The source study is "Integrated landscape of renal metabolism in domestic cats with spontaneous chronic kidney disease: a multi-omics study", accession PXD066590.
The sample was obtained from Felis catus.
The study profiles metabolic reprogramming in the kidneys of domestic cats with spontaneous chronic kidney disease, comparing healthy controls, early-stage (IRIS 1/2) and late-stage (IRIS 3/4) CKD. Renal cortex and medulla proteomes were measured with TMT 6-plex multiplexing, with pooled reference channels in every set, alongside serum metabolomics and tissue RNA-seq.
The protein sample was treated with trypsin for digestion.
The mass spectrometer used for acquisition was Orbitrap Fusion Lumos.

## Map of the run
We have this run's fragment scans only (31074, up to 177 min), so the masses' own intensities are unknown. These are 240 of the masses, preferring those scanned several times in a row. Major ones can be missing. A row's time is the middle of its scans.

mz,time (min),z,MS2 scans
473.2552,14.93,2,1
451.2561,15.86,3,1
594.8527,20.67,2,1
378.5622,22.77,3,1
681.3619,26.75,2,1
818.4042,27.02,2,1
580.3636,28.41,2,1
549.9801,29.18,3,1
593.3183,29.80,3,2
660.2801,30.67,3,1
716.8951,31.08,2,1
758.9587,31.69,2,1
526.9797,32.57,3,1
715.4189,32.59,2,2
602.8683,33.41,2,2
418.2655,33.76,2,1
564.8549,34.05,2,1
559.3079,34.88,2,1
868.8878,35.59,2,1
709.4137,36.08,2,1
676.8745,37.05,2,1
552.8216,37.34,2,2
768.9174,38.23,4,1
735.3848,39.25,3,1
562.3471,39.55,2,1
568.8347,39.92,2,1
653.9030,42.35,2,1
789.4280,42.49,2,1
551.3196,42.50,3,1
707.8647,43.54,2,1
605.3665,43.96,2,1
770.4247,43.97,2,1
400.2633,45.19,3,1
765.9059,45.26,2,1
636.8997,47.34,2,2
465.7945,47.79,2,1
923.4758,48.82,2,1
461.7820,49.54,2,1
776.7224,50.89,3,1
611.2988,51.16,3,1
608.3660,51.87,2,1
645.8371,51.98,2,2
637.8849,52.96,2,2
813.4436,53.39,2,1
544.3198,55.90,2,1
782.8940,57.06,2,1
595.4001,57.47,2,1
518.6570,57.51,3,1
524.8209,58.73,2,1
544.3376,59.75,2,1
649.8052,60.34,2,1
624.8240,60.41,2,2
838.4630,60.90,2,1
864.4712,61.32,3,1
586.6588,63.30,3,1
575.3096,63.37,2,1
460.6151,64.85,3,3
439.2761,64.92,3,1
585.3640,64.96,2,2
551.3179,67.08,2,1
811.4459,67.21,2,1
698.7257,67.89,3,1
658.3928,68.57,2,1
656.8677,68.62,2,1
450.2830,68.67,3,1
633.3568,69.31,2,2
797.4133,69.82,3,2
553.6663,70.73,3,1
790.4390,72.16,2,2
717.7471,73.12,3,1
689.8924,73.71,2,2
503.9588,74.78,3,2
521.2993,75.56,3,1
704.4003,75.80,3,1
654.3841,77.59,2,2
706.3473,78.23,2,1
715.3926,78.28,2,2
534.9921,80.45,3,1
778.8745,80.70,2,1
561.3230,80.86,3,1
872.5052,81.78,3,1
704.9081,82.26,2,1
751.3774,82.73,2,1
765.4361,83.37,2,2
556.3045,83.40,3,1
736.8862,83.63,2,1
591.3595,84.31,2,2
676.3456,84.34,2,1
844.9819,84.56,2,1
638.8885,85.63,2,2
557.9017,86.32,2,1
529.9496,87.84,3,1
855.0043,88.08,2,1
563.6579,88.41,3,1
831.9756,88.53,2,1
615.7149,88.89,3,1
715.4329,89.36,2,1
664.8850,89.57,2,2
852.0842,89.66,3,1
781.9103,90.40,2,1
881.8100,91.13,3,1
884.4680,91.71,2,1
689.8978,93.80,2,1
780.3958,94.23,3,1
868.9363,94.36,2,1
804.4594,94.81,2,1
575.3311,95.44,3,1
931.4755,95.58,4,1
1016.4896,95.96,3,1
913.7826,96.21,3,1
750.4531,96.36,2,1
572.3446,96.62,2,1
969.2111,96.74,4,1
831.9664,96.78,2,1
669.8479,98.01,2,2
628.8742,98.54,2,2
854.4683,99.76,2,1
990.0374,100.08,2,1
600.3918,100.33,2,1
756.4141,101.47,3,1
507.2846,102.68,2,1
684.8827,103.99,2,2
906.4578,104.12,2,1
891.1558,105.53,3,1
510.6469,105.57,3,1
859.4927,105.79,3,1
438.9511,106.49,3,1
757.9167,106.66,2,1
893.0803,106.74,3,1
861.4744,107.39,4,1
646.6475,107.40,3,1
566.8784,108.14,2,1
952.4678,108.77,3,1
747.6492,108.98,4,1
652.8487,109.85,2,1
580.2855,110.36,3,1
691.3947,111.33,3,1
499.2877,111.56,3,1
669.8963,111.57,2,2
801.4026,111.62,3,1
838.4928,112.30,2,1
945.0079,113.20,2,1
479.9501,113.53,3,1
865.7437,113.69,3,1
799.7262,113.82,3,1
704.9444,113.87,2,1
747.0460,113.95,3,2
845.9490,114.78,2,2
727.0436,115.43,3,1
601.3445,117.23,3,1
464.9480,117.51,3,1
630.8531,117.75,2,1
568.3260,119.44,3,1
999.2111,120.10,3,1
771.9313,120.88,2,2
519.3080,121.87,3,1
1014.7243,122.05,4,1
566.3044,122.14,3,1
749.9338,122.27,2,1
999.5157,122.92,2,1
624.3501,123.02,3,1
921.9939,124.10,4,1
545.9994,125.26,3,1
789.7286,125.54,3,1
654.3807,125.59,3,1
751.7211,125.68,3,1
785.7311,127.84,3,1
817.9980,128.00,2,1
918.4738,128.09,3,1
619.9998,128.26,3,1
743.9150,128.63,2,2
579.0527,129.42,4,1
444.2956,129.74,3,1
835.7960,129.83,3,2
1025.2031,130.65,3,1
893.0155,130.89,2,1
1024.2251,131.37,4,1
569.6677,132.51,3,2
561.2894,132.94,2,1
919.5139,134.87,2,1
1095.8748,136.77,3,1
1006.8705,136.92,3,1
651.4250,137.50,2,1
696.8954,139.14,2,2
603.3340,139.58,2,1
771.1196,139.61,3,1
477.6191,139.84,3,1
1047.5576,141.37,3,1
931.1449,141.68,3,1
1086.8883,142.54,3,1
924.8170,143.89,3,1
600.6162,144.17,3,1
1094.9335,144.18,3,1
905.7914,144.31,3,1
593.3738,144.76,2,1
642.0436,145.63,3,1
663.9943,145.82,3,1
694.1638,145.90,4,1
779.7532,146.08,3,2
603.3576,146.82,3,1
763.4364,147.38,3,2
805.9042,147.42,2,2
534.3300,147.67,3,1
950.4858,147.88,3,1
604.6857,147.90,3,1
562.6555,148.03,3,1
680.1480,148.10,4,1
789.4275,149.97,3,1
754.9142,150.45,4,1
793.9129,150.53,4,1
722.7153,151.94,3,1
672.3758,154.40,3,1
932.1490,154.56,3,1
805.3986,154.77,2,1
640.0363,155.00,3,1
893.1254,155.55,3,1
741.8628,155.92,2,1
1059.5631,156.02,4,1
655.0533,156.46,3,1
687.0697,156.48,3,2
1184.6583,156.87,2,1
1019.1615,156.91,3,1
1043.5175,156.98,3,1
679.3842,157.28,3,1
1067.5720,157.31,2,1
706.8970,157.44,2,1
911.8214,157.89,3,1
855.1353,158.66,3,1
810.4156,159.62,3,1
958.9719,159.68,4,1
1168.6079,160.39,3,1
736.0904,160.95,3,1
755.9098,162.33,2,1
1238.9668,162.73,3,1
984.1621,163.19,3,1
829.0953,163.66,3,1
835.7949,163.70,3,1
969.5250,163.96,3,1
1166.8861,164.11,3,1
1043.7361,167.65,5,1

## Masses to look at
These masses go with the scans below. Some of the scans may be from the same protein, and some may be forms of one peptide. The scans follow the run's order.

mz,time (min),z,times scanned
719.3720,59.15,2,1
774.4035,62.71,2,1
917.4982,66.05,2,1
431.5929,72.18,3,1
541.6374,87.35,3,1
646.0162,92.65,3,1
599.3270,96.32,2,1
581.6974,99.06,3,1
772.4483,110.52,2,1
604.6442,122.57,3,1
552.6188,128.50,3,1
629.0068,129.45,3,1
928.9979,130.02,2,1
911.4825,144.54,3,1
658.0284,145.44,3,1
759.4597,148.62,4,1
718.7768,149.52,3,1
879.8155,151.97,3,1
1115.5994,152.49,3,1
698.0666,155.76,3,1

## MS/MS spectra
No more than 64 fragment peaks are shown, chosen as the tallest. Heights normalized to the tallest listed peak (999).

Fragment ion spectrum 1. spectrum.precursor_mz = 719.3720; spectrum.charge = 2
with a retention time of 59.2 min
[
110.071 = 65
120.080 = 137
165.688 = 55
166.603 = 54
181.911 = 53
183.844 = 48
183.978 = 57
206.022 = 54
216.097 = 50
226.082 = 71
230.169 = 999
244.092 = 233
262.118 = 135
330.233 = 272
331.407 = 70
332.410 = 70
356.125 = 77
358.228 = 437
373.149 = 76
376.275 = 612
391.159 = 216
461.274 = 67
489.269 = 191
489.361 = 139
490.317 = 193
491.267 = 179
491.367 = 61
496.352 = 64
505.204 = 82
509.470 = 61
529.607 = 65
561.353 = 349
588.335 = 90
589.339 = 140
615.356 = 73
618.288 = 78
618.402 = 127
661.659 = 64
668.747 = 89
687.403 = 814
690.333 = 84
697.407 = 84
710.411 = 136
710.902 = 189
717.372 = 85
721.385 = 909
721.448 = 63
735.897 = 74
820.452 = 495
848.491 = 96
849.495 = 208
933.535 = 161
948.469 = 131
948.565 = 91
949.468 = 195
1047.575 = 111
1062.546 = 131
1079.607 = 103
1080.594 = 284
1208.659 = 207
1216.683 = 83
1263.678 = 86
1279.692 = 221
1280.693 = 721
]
Peaks accounted for:
230.169,cleaved tag
721.385,y4
376.275,y1
820.452,y5
561.353,y3
244.092,b2
391.159,b3
933.535,y6
120.080,F immonium
1047.575,y7
505.204,b4
618.288,b5
373.149,b3-H2O
226.082,b2-H2O
216.097,a2
Candidates:
1. NEFNLVC(cam)GQK(tmt)	99%

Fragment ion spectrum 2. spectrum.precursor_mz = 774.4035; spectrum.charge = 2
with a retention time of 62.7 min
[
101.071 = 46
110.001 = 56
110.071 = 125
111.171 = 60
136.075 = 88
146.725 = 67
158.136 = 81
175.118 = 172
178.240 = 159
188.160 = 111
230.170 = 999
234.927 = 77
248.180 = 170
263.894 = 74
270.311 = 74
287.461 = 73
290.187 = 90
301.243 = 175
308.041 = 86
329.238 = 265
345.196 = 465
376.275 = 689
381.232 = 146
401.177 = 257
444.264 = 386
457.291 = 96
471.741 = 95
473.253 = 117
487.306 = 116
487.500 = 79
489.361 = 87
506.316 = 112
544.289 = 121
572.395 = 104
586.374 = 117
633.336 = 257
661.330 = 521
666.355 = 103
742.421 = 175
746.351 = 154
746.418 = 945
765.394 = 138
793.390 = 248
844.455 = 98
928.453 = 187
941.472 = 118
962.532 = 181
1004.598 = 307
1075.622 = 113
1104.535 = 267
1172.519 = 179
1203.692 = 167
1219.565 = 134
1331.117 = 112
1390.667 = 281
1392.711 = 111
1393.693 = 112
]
Peaks accounted for:
230.170,cleaved tag
376.275,y1
444.264,b2
1104.535,y7
329.238,b1
793.390,b5
1172.519,b8
301.243,a1
765.394,parent-H2O^2
1219.565,y8
941.472,y6
136.075,Y immonium
Candidates:
1. (tmt)-VDYGEYTDK(tmt)	98%

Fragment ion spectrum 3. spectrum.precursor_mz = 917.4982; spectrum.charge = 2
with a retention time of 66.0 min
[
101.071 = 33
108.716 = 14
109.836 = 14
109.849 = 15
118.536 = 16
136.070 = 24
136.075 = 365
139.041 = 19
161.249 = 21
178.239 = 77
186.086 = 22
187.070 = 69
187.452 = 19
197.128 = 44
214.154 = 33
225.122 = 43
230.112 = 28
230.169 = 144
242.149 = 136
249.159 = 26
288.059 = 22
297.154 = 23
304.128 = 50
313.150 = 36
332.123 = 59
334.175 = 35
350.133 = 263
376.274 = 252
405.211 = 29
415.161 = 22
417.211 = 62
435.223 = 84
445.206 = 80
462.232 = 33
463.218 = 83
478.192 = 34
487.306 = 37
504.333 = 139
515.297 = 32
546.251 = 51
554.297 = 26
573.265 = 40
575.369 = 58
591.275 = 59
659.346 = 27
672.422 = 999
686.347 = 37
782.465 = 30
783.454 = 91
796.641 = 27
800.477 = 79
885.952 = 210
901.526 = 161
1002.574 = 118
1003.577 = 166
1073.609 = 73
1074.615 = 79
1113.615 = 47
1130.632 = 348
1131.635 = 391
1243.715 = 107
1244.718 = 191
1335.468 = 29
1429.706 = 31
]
Peaks accounted for:
672.422,y4
1131.635,y9 iso1
136.075,Y immonium
1130.632,y9
350.133,b3
376.274,y1
901.526,y6
230.169,cleaved tag
504.333,y2
242.149,int. LQ
1002.574,y7
1243.715,y10
783.454,y5-NH3
435.223,a4
463.218,b4
445.206,b4-H2O
1074.615,y8 iso1
800.477,y5
1073.609,y8
187.070,b2
591.275,b5
332.123,b3-H2O
575.369,y3
1113.615,y9-NH3
573.265,b5-H2O
686.347,b6-H2O
487.306,y2-NH3
334.175,int. GYL
462.232,int. GYLQ
214.154,int. LQ-CO
101.071,Q immonium
405.211,int. YLQ
230.112,int. TQ
297.154,int. QPA
Candidates:
1. EGYLQIGATTQPAQK(tmt)	99%

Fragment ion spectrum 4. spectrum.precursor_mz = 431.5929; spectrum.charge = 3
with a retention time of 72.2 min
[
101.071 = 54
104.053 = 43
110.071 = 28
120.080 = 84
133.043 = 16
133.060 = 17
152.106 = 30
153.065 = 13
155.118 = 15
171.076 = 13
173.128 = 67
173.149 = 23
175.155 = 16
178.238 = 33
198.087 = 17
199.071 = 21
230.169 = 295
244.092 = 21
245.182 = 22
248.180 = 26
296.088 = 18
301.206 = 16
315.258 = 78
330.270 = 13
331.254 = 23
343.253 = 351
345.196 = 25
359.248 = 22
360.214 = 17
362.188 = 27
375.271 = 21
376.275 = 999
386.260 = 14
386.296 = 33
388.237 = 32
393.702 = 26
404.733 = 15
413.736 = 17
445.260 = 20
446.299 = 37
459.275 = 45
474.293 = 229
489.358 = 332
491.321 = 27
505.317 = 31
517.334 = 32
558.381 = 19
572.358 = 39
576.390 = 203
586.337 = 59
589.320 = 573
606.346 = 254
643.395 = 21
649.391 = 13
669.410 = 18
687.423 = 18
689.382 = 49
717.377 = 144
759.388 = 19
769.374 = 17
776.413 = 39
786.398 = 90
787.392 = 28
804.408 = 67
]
Peaks accounted for:
376.275,y1
589.320,b3
343.253,b1
489.358,y2
230.169,cleaved tag
474.293,b2
576.390,y3
717.377,b4
786.398,b5-H2O
315.258,a1
804.408,b5
101.071,Q immonium
689.382,a4
104.053,M immonium
776.413,a5
446.299,a2
245.182,y2^2
359.248,y1-NH3
244.092,int. DQ
558.381,y3-H2O
687.423,y4-NH3
Candidates:
1. (tmt)-LMDQSLK(tmt)	98%

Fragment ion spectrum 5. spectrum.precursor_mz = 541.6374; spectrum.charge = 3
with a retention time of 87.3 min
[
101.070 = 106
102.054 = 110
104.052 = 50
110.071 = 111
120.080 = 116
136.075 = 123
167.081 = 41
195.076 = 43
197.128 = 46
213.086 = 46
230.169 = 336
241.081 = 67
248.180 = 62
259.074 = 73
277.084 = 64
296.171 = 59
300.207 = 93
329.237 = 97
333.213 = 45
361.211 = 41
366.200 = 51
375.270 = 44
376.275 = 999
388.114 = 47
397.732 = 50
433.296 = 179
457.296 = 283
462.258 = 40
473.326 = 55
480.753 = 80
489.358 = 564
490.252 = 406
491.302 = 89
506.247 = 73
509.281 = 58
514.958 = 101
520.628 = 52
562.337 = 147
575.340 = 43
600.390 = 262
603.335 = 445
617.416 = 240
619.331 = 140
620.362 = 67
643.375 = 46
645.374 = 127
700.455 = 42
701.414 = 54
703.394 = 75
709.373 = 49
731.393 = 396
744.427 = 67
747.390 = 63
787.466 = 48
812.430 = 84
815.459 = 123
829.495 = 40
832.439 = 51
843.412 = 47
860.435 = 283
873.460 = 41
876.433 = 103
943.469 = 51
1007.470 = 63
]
Peaks accounted for:
376.275,y1
230.169,cleaved tag
457.296,b2
433.296,y2
562.337,y3
645.374,y4-CH4SO
815.459,b5
120.080,F immonium
102.054,E immonium
101.070,Q immonium
329.237,b1
701.414,b4
104.052,M immonium
709.373,y4
787.466,a5
Candidates:
1. (tmt)-VQPFNVM(ox)EGK(tmt)	99%
Another precursor seems to contribute: (tmt)-MELQEM(ox)QLK(tmt) (3+), giving y2 489.358, b2 490.252, b3 603.335, y3 617.416, b4 731.393, b5 860.435, b6 1007.470

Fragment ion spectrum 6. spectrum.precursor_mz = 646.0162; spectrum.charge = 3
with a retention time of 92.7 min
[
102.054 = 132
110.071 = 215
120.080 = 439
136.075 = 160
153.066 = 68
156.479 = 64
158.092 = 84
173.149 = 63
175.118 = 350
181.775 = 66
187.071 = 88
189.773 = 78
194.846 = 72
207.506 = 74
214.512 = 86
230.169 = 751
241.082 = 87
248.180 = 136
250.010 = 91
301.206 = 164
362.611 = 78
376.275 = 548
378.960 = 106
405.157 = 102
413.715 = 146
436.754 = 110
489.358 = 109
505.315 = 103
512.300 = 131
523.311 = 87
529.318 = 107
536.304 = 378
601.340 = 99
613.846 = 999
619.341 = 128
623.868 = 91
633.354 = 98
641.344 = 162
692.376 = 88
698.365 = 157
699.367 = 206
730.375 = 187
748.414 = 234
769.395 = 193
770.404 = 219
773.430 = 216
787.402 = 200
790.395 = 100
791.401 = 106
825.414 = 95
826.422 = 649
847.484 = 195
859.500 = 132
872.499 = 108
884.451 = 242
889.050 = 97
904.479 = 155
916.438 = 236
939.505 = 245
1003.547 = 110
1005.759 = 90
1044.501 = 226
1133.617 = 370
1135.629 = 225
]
Peaks accounted for:
230.169,cleaved tag
826.422,b7
376.275,y1
536.304,y2
939.505,b8
884.451,y5
770.404,y4
699.367,y3
769.395,b6
301.206,b1
641.344,b5
136.075,Y immonium
102.054,E immonium
512.300,b4
Candidates:
1. (tmt)-AGPGEQGLLNAYC(cam)K(tmt)	99%

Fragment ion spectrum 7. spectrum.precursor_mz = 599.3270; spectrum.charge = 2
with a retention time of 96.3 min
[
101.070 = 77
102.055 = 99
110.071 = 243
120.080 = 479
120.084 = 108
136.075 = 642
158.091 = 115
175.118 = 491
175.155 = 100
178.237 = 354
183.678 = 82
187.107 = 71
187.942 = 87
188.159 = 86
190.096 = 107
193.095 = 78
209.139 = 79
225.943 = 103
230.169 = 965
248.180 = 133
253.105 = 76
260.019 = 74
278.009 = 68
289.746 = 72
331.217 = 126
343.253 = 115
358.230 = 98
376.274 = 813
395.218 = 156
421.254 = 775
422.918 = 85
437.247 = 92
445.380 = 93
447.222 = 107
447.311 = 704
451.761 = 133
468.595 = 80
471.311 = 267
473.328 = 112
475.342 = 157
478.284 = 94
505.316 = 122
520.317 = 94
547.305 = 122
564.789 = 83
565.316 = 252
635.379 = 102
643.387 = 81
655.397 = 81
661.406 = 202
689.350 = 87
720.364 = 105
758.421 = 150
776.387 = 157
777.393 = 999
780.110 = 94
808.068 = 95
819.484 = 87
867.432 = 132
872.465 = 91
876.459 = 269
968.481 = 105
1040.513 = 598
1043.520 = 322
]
Peaks accounted for:
777.393,b5
230.169,cleaved tag
421.254,y3
175.118,y1
120.080,F immonium
876.459,b6
565.316,b3
867.432,y7
331.217,b1
547.305,b3-H2O
158.091,y1-NH3
720.364,y6
478.284,b2
Candidates:
1. (tmt)-TFSPDVFR	99%

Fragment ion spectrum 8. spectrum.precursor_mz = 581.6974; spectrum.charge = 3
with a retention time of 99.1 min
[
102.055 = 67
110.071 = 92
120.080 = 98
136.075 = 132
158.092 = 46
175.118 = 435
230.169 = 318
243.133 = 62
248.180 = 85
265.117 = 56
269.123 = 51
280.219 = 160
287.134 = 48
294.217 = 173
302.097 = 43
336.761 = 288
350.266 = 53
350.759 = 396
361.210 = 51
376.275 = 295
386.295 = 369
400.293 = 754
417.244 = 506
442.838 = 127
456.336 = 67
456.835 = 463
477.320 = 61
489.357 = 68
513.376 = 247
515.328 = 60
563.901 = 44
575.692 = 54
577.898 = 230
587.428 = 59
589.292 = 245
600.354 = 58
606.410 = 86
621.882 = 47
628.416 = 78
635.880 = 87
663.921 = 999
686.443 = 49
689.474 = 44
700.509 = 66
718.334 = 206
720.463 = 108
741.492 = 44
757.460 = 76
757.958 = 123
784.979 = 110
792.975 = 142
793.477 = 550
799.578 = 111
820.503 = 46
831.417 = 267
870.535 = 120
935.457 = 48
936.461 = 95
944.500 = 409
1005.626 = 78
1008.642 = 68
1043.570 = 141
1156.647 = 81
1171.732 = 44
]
Peaks accounted for:
663.921,b8^2
400.293,b3^2
417.244,y3
456.835,b4^2
175.118,y1
944.500,y8
350.759,b2^2
230.169,cleaved tag
831.417,y7
513.376,b5^2
589.292,y5
577.898,b6^2
718.334,y6
294.217,b1^2
1043.570,y9
799.578,b3
784.979,b10^2
720.463,b9^2
606.410,b7^2
1156.647,y10
102.055,E immonium
700.509,b2
243.133,int. IE
587.428,b1
575.692,parent-H2O^3
287.134,y2-NH3
158.092,y1-NH3
302.097,int. EGD
Candidates:
1. (tmt)-K(tmt)LVIIEGDLER	99%

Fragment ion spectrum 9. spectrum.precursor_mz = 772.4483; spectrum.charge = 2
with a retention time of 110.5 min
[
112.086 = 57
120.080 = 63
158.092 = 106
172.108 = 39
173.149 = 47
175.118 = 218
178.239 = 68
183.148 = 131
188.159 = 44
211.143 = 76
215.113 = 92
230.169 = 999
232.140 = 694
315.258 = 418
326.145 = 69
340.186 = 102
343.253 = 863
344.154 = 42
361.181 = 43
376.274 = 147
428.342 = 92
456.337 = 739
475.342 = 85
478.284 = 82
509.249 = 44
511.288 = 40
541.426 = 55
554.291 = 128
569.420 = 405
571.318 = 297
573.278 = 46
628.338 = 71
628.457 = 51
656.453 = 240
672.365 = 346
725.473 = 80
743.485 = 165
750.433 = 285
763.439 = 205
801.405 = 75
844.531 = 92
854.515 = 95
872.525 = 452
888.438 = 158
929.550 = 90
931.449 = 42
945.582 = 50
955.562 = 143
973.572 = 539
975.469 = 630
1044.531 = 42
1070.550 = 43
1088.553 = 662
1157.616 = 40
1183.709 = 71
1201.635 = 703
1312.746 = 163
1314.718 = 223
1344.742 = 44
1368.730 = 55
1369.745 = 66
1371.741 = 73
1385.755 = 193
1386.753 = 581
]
Peaks accounted for:
230.169,cleaved tag
343.253,b1
456.337,b2
1201.635,y11
232.140,y2
1088.553,y10
975.469,y9
973.572,b7
872.525,b6
315.258,a1
569.420,b3
672.365,y6
571.318,y5
656.453,b4
175.118,y1
763.439,parent-H2O^2
743.485,b5
1312.746,b10
888.438,y8
955.562,b7-H2O
183.148,int. PI-CO
554.291,y5-NH3
158.092,y1-NH3
340.186,int. PIE
854.515,b6-H2O
428.342,a2
215.113,y2-NH3
844.531,a6
725.473,b5-H2O
211.143,int. PI
801.405,y7
1183.709,b9
112.086,R-NH3 immonium
541.426,a3
628.457,a4
945.582,a7
1070.550,y10-H2O
361.181,y3
344.154,y3-NH3
Candidates:
1. (tmt)-LLLSSETPIEGR	99%

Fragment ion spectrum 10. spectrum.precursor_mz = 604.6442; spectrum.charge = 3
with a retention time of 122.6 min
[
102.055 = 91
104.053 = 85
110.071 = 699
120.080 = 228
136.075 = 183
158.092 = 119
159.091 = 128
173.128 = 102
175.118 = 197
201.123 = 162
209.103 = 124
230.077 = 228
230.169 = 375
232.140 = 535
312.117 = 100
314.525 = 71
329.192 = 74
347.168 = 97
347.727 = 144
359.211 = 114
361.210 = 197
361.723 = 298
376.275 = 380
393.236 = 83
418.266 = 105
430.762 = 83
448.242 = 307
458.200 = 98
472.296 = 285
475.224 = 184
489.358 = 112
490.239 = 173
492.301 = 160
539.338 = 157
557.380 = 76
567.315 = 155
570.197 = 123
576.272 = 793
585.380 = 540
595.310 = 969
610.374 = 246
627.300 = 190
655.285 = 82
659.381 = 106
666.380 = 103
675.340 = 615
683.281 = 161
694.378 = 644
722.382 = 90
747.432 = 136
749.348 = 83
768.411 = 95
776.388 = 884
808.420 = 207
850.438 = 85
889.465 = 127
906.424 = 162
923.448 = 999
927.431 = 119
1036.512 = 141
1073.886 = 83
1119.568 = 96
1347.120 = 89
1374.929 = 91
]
Peaks accounted for:
923.448,b6
595.310,b3
776.388,y7
576.272,y5
694.378,b4
675.340,y6
232.140,y2
230.169,cleaved tag
448.242,b2
230.077,int. ND
120.080,F immonium
808.420,b5
175.118,y1
361.210,b1
475.224,y4
906.424,b6-NH3
201.123,int. TV
567.315,a3
889.465,y8
158.092,y1-NH3
666.380,a4
173.128,int. TV-CO
458.200,y4-NH3
347.168,y3
1119.568,b8-H2O
104.053,M immonium
Candidates:
1. (tmt)-MSFVNDLTVTQDGR	99%

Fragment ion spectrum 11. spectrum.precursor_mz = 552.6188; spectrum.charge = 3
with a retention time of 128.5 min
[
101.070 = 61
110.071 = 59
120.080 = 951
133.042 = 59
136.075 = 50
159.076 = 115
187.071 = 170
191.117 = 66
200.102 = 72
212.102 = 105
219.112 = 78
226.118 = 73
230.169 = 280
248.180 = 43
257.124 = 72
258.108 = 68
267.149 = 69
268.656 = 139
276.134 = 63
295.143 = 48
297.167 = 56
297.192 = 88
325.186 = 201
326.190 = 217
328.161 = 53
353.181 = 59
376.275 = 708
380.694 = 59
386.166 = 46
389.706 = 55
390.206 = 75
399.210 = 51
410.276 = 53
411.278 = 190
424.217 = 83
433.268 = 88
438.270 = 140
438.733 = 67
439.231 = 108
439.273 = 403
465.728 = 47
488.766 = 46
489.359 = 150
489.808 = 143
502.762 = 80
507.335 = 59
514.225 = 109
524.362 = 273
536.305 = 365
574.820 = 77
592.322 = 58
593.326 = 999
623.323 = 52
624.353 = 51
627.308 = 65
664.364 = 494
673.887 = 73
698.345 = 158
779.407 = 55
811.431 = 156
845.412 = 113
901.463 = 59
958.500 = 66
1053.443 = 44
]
Peaks accounted for:
593.326,y3
120.080,F immonium
376.275,y1
664.364,y4
536.305,y2
230.169,cleaved tag
187.071,b2
698.345,b7
811.431,y5
268.656,y2^2
159.076,a2
845.412,b8
514.225,b5
219.112,int. AF
257.124,int. QQ
200.102,int. AQ
267.149,int. FF-CO
258.108,b3
958.500,y6
191.117,int. AF-CO
627.308,b6
276.134,int. FAG
101.070,Q immonium
133.042,C(cam) immonium
297.167,y3^2
328.161,int. AQQ
295.143,int. FF
386.166,b4
Candidates:
1. DAAQQIAFFAGC(cam)K(tmt)	99%

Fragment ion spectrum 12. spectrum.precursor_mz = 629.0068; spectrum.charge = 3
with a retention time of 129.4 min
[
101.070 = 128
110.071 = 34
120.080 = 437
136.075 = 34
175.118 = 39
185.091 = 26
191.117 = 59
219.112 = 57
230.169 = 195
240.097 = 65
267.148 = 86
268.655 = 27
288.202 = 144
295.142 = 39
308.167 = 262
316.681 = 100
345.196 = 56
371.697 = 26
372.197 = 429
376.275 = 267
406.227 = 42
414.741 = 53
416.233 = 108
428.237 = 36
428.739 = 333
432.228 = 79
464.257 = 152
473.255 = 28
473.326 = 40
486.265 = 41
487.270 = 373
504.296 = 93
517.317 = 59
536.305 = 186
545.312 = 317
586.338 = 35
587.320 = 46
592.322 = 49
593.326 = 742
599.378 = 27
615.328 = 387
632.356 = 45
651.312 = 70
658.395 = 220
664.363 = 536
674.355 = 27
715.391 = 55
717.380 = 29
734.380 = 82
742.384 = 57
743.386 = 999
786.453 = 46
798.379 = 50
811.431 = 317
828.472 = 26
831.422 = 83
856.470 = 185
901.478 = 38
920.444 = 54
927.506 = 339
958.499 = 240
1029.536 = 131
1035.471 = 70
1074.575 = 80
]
Relative to scan 11, the neutral mass is about 229.16 Da heavier. The peaks in common include scan 11's y1, y2, y2^2, y3, y4, y5 and y6. Shifted by that mass: scan 11's b2 to 416.233, b3 to 487.270, b4 to 615.328, b5 to 743.386, b6 to 856.470.
Peaks accounted for:
743.386,b5
593.326,y3
664.363,y4
120.080,F immonium
615.328,b4
487.270,b3
927.506,b7
811.431,y5
376.275,y1
958.499,y6
230.169,cleaved tag
536.305,y2
856.470,b6
1029.536,y7
101.070,Q immonium
416.233,b2
267.148,int. FF-CO
1074.575,b8
191.117,int. AF-CO
219.112,int. AF
345.196,b1
715.391,a5
295.142,int. FF
268.655,y2^2
828.472,a6
Candidates:
1. (tmt)-DAAQQIAFFAGC(cam)K(tmt)	99%
Another precursor seems to contribute: (tmt)-DSLLQDGEFTM(ox)DLR (3+), giving y1 175.118, y2 288.202, b2 432.228, b3 545.312, y5 651.312, b4 658.395, b5 786.453, y6 798.379, b6 901.478

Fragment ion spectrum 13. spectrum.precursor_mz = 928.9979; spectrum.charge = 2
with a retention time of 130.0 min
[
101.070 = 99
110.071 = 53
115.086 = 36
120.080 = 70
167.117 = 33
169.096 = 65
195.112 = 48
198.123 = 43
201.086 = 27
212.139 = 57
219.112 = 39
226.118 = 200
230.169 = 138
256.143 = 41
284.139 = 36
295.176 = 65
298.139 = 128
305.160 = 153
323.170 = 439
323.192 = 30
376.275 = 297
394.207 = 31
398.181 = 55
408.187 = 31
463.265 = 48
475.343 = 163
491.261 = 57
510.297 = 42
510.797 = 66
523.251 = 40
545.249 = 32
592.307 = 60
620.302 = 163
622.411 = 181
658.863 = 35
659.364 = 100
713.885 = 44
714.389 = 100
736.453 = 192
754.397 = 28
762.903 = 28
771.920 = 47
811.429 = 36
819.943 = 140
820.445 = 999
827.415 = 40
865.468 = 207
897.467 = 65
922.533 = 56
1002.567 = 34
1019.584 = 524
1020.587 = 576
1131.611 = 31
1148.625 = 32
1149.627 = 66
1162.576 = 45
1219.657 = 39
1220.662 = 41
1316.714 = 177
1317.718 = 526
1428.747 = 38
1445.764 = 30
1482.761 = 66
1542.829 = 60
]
Peaks accounted for:
1020.587,y6 iso1
1019.584,y6
323.170,int. PPQ
376.275,y1
736.453,y4
622.411,y3
1316.714,y9
475.343,y2
620.302,int. PPQPAE
819.943,y12^2
230.169,cleaved tag
298.139,int. PAE
101.070,Q immonium
120.080,F immonium
491.261,int. PPQPA
922.533,y5
398.181,int. PWN
713.885,y10-H2O^2
1220.662,y8 iso1
523.251,int. PQPAE
219.112,b2
1219.657,y8
811.429,y12-NH3^2
658.863,y9^2
1002.567,y6-NH3
545.249,int. PWNF
1148.625,y7
394.207,int. APPQ
762.903,y11-NH3^2
Candidates:
1. FAPPQPAEPWNFVK(tmt)	99%

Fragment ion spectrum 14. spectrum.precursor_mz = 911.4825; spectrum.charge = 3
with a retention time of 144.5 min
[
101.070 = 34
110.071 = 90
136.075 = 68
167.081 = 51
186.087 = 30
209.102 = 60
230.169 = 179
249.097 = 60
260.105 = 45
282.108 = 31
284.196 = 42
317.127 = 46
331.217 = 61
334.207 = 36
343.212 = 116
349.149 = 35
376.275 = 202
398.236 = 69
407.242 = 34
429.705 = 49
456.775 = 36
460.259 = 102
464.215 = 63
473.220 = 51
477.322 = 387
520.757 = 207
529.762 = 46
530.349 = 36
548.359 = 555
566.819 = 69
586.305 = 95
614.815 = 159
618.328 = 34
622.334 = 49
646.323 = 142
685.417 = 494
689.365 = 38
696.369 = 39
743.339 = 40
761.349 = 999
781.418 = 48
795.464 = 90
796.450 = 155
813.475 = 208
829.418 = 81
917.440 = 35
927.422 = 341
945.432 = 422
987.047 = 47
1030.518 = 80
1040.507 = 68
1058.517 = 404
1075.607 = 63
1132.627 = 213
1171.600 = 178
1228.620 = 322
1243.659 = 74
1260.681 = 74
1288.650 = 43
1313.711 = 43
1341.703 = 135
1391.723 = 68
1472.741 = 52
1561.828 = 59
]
Peaks accounted for:
761.349,b5
548.359,y3
685.417,y4
945.432,b7
1058.517,b8
477.322,y2
927.422,b7-H2O
1228.620,b10
1132.627,y8
813.475,y5
376.275,y1
230.169,cleaved tag
1171.600,b9
796.450,y5-NH3
646.323,b4
1341.703,b11
343.212,y4^2
460.259,b2
110.071,H immonium
795.464,y5-H2O
1030.518,a8
1260.681,y9
1243.659,y9-NH3
566.819,y8^2
398.236,y5-H2O^2
136.075,Y immonium
1391.723,y10
1040.507,b8-H2O
1075.607,y7
331.217,b1
209.102,int. HA
1561.828,y12
1472.741,b12
622.334,y9-NH3^2
781.418,y12^2
317.127,int. MQG
260.105,int. MQ
1313.711,a11
284.196,int. LLG
743.339,b5-H2O
696.369,y10^2
530.349,y3-H2O
334.207,y4-H2O^2
456.775,y6^2
917.440,a7
349.149,int. QGY
618.328,a4
101.070,Q immonium
407.242,y5^2
186.087,int. QG
Candidates:
1. (tmt)-TEGEDPSLLGLMQGYVQHATK(tmt)	99%

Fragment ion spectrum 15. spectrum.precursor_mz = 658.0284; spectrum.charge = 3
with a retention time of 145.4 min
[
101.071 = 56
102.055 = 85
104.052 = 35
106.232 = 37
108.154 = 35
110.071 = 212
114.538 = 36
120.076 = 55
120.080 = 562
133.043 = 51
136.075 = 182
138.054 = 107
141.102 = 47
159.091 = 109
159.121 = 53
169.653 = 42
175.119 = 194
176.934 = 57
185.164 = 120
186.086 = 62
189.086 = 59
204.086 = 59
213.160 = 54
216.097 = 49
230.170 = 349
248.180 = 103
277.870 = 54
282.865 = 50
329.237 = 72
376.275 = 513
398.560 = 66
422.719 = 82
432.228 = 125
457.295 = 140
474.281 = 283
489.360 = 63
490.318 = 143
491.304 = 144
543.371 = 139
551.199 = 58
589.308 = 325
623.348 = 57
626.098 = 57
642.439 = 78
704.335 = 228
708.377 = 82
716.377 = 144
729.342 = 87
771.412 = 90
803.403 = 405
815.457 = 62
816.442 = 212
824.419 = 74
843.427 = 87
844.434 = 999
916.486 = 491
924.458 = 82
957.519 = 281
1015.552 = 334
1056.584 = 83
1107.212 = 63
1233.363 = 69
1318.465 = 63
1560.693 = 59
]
Peaks accounted for:
844.434,b6
916.486,y7
803.403,y6
230.170,cleaved tag
1015.552,y8
589.308,y4
474.281,y3
957.519,b7
704.335,y5
816.442,a6
175.119,y1
716.377,b5
457.295,b2
185.164,int. IV-CO
159.091,W immonium
1056.584,b8
329.237,b1
186.086,int. GQ
101.071,Q immonium
213.160,int. IV
216.097,int. QS
Candidates:
1. (tmt)-VQSDGQIVLVDDWIR	99%

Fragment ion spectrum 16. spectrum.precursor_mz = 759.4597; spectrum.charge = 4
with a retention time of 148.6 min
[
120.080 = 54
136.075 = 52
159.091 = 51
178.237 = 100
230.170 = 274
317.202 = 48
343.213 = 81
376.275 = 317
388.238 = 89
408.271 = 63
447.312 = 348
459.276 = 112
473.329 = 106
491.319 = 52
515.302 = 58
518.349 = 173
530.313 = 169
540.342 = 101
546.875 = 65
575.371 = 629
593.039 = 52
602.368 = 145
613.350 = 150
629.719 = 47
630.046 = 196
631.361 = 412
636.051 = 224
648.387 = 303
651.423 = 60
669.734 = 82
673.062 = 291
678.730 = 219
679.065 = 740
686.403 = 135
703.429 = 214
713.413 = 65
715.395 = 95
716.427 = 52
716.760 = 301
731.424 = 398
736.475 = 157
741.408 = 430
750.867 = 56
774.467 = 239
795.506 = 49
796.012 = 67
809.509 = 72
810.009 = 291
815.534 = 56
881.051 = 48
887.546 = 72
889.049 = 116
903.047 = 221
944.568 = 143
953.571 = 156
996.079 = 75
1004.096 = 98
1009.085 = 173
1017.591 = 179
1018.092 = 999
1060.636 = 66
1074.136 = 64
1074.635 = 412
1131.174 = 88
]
Peaks accounted for:
1018.092,b11^2
679.065,b11^3
575.371,y4
1074.635,b12^2
447.312,y2
376.275,y1
716.760,b12^3
810.009,b8^2
230.170,cleaved tag
774.467,y6
636.051,b10^3
903.047,b9^2
703.429,y5
1009.085,b11-H2O^2
518.349,y3
736.475,b7^2
953.571,b10^2
602.368,b9^3
944.568,b10-H2O^2
686.403,y5-NH3
540.342,b8^3
1131.174,b13^2
887.546,y7
408.271,b3^2
651.423,b5^2
815.534,b3
120.080,F immonium
491.319,b7^3
159.091,W immonium
Candidates:
1. (tmt)-LK(tmt)DK(tmt)EVAFWTELLAQGAAK(tmt)	99%

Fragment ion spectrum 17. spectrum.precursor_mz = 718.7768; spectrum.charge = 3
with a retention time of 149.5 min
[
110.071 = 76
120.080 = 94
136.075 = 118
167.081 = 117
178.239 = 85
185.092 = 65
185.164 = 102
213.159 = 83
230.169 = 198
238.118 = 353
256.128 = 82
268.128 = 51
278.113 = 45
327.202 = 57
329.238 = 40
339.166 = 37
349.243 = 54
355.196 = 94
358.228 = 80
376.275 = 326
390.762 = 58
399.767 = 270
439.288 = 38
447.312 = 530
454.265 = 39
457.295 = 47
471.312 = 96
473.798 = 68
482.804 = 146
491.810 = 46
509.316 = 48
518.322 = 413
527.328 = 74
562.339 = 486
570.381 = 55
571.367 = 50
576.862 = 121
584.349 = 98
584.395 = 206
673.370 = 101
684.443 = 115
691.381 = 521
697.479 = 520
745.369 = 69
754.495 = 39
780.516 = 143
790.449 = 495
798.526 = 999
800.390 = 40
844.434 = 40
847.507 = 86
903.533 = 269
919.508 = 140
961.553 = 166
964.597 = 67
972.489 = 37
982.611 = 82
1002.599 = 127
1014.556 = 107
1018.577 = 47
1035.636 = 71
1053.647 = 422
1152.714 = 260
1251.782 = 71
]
Peaks accounted for:
798.526,b5
447.312,y2
691.381,y4
697.479,b4
790.449,y5
562.339,y3
1053.647,b8
238.118,int. PSA-H2O
376.275,y1
903.533,y6
1152.714,b9
584.395,b3
230.169,cleaved tag
780.516,b5-H2O
1002.599,y7
167.081,int. PS-H2O
185.164,int. VI-CO
673.370,y4-H2O
471.312,b2
355.196,int. PSAV
213.159,int. VI
982.611,b7
256.128,int. PSA
358.228,b1
1035.636,b8-H2O
1251.782,b10
964.597,b7-H2O
185.092,int. PS
454.265,int. PSAVV
Candidates:
1. (tmt)-QLLLTPSAVVIVEDAK(tmt)	99%

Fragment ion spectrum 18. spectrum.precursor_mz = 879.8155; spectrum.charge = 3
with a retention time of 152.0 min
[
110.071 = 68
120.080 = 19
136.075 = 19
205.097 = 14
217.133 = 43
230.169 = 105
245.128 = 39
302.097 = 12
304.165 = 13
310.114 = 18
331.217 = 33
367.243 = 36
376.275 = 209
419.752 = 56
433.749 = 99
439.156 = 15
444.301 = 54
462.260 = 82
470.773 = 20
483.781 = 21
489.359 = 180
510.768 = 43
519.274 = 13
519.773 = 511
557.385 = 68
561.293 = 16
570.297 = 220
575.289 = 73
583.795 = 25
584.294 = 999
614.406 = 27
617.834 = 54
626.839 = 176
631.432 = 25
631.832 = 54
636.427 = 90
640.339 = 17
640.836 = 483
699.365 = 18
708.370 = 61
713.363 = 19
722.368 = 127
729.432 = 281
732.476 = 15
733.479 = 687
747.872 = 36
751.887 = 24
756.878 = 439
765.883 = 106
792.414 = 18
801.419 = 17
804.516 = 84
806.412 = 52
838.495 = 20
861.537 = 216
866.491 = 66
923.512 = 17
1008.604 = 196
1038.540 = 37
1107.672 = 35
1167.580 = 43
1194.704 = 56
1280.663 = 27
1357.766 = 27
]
Peaks accounted for:
584.294,b9^2
733.479,y4
519.773,b8^2
640.836,b10^2
756.878,b12-H2O^2
729.432,b5
861.537,y6
376.275,y1
1008.604,y7
489.359,y2
722.368,b11^2
765.883,b12^2
230.169,cleaved tag
433.749,b6^2
636.427,y3
804.516,y5
462.260,b7^2
575.289,b9-H2O^2
557.385,b3
110.071,H immonium
866.491,b6
1194.704,y9
444.301,b2
631.832,b10-H2O^2
806.412,b13-H2O^2
217.133,int. PF-CO
510.768,b8-H2O^2
1167.580,b9
245.128,int. PF
1038.540,b8
367.243,y4^2
1107.672,y8
331.217,b1
1280.663,b10
1357.766,y10
614.406,b4
838.495,a6
136.075,Y immonium
120.080,F immonium
713.363,b11-H2O^2
310.114,int. GDH
923.512,b7
439.156,int. HGDE
205.097,int. FG
304.165,int. VFG
302.097,int. GDE
Candidates:
1. (tmt)-TLIGDHGDELYSVFGAPFLK(tmt)	99%

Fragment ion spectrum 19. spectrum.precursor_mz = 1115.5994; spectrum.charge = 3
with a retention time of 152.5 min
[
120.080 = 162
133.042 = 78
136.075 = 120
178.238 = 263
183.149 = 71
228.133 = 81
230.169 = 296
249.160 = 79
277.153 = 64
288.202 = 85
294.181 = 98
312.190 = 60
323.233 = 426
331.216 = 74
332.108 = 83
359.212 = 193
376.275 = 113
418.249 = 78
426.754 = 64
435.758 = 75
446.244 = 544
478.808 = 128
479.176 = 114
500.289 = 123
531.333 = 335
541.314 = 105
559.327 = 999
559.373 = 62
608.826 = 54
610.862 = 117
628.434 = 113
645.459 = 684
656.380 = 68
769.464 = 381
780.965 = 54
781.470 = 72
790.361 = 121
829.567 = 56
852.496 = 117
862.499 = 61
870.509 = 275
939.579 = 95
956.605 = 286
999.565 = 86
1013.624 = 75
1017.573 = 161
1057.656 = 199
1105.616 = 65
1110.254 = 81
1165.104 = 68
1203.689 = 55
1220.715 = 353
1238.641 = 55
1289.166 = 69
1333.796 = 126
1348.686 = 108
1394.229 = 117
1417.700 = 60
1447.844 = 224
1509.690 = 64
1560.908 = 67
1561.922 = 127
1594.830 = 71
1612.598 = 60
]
Peaks accounted for:
559.327,b3
645.459,y3
446.244,b2
323.233,y3^2
769.464,b5
1220.715,y8
531.333,a3
230.169,cleaved tag
956.605,y6
870.509,b6
1447.844,y10
1057.656,y7
359.212,b1
120.080,F immonium
1017.573,b7
478.808,y6^2
1333.796,y9
136.075,Y immonium
852.496,b6-H2O
610.862,y8^2
479.176,int. FSED
628.434,y3-NH3
376.275,y1
1348.686,b10
541.314,b3-H2O
294.181,int. PLT-H2O
939.579,y6-NH3
999.565,b7-H2O
332.108,int. SED
228.133,int. LN
249.160,int. LY-CO
133.042,C(cam) immonium
418.249,a2
331.216,a1
781.470,y11^2 iso1
656.380,b4
277.153,int. LY
862.499,y12^2
312.190,int. PLT
1203.689,y8-NH3
780.965,y11^2
Candidates:
1. (tmt)-ESIPLTFSEDC(cam)LYLNIYTPVDLRK(tmt)	99%

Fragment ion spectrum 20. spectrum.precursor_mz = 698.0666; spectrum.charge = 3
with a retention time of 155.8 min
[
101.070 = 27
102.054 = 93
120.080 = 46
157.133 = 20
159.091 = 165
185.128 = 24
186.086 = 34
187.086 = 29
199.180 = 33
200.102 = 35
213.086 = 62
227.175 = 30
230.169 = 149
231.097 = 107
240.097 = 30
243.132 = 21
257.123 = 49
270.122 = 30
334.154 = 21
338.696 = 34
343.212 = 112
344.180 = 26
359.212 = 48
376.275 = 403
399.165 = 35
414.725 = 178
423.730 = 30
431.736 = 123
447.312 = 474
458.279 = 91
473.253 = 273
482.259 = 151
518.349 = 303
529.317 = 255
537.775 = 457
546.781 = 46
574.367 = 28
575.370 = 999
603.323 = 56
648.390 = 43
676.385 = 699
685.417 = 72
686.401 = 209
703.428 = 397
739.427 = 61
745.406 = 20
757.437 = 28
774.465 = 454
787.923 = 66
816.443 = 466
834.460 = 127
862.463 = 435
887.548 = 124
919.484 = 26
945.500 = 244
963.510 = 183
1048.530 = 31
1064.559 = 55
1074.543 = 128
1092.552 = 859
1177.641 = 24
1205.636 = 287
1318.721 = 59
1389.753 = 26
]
Against scan 16, this peptide measures about 942.63 Da lighter. Shared peaks include scan 16's y1, y2, y3, y4, y5, y6 and y7.
Peaks accounted for:
575.370,y4
1092.552,b7
676.385,b4
447.312,y2
774.465,y6
862.463,b5
376.275,y1
703.428,y5
518.349,y3
1205.636,b8
529.317,b3
945.500,b6-H2O
686.401,y5-NH3
963.510,b6
159.091,W immonium
230.169,cleaved tag
1074.543,b7-H2O
887.548,y7
231.097,int. TE
102.054,E immonium
458.279,b2
213.086,int. TE-H2O
1318.721,b9
1064.559,a7
257.123,int. AQG
359.212,b1
120.080,F immonium
648.390,a4
200.102,int. AQ
186.086,int. QG
199.180,int. LL-CO
227.175,int. LL
757.437,y6-NH3
101.070,Q immonium
1389.753,b10
344.180,int. TEL
1177.641,a8
185.128,int. LA
334.154,int. FW
243.132,int. EL
157.133,int. LA-CO
Candidates:
1. (tmt)-EVAFWTELLAQGAAK(tmt)	99%

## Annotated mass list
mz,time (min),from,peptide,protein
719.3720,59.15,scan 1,NEFNLVC(cam)GQK(tmt),SLC22A13
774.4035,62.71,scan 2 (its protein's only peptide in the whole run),(tmt)-VDYGEYTDK(tmt),SSBP1 (rests on one peptide)
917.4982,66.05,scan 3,EGYLQIGATTQPAQK(tmt),CES-K1
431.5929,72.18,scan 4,(tmt)-LMDQSLK(tmt),TPM3
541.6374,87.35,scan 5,(tmt)-VQPFNVM(ox)EGK(tmt),LAMP2
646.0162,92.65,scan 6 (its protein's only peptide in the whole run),(tmt)-AGPGEQGLLNAYC(cam)K(tmt),FRMD8 (rests on one peptide)
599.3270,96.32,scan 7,(tmt)-TFSPDVFR,CARS2
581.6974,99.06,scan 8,(tmt)-K(tmt)LVIIEGDLER,TPM3
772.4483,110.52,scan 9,(tmt)-LLLSSETPIEGR,APMAP
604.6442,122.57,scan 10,(tmt)-MSFVNDLTVTQDGR,APMAP
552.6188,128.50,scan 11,DAAQQIAFFAGC(cam)K(tmt),CES-K1
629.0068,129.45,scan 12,(tmt)-DAAQQIAFFAGC(cam)K(tmt),CES-K1
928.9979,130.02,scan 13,FAPPQPAEPWNFVK(tmt),CES-K1
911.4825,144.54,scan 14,(tmt)-TEGEDPSLLGLMQGYVQHATK(tmt),APOC3
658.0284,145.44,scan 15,(tmt)-VQSDGQIVLVDDWIR,DHX9
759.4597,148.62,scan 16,(tmt)-LK(tmt)DK(tmt)EVAFWTELLAQGAAK(tmt),CES-K1
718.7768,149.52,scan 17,(tmt)-QLLLTPSAVVIVEDAK(tmt),MYO1C
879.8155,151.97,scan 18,(tmt)-TLIGDHGDELYSVFGAPFLK(tmt),CES-K1
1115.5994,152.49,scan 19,(tmt)-ESIPLTFSEDC(cam)LYLNIYTPVDLRK(tmt),CES-K1
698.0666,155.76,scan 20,(tmt)-EVAFWTELLAQGAAK(tmt),CES-K1

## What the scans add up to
- Scans 3, 11, 12, 13, 16, 18, 19 and 20: 7 peptides of Carboxylic ester hydrolase (CES-K1, Q766D7). These scans cover residues 66-79, 107-130, 263-275, 462-481 and 523-556 of its 566 residues.
- Scans 4 and 8: 2 peptides of Tropomyosin 3 (TPM3, A0ABI7ZJ59). These scans cover residues 169-179 and 200-206 of its 285 residues.
- Scans 9 and 10: 2 peptides of Adipocyte plasma membrane-associated protein (APMAP, A0ABI7VY13). These scans cover residues 255-266 and 268-281 of its 487 residues.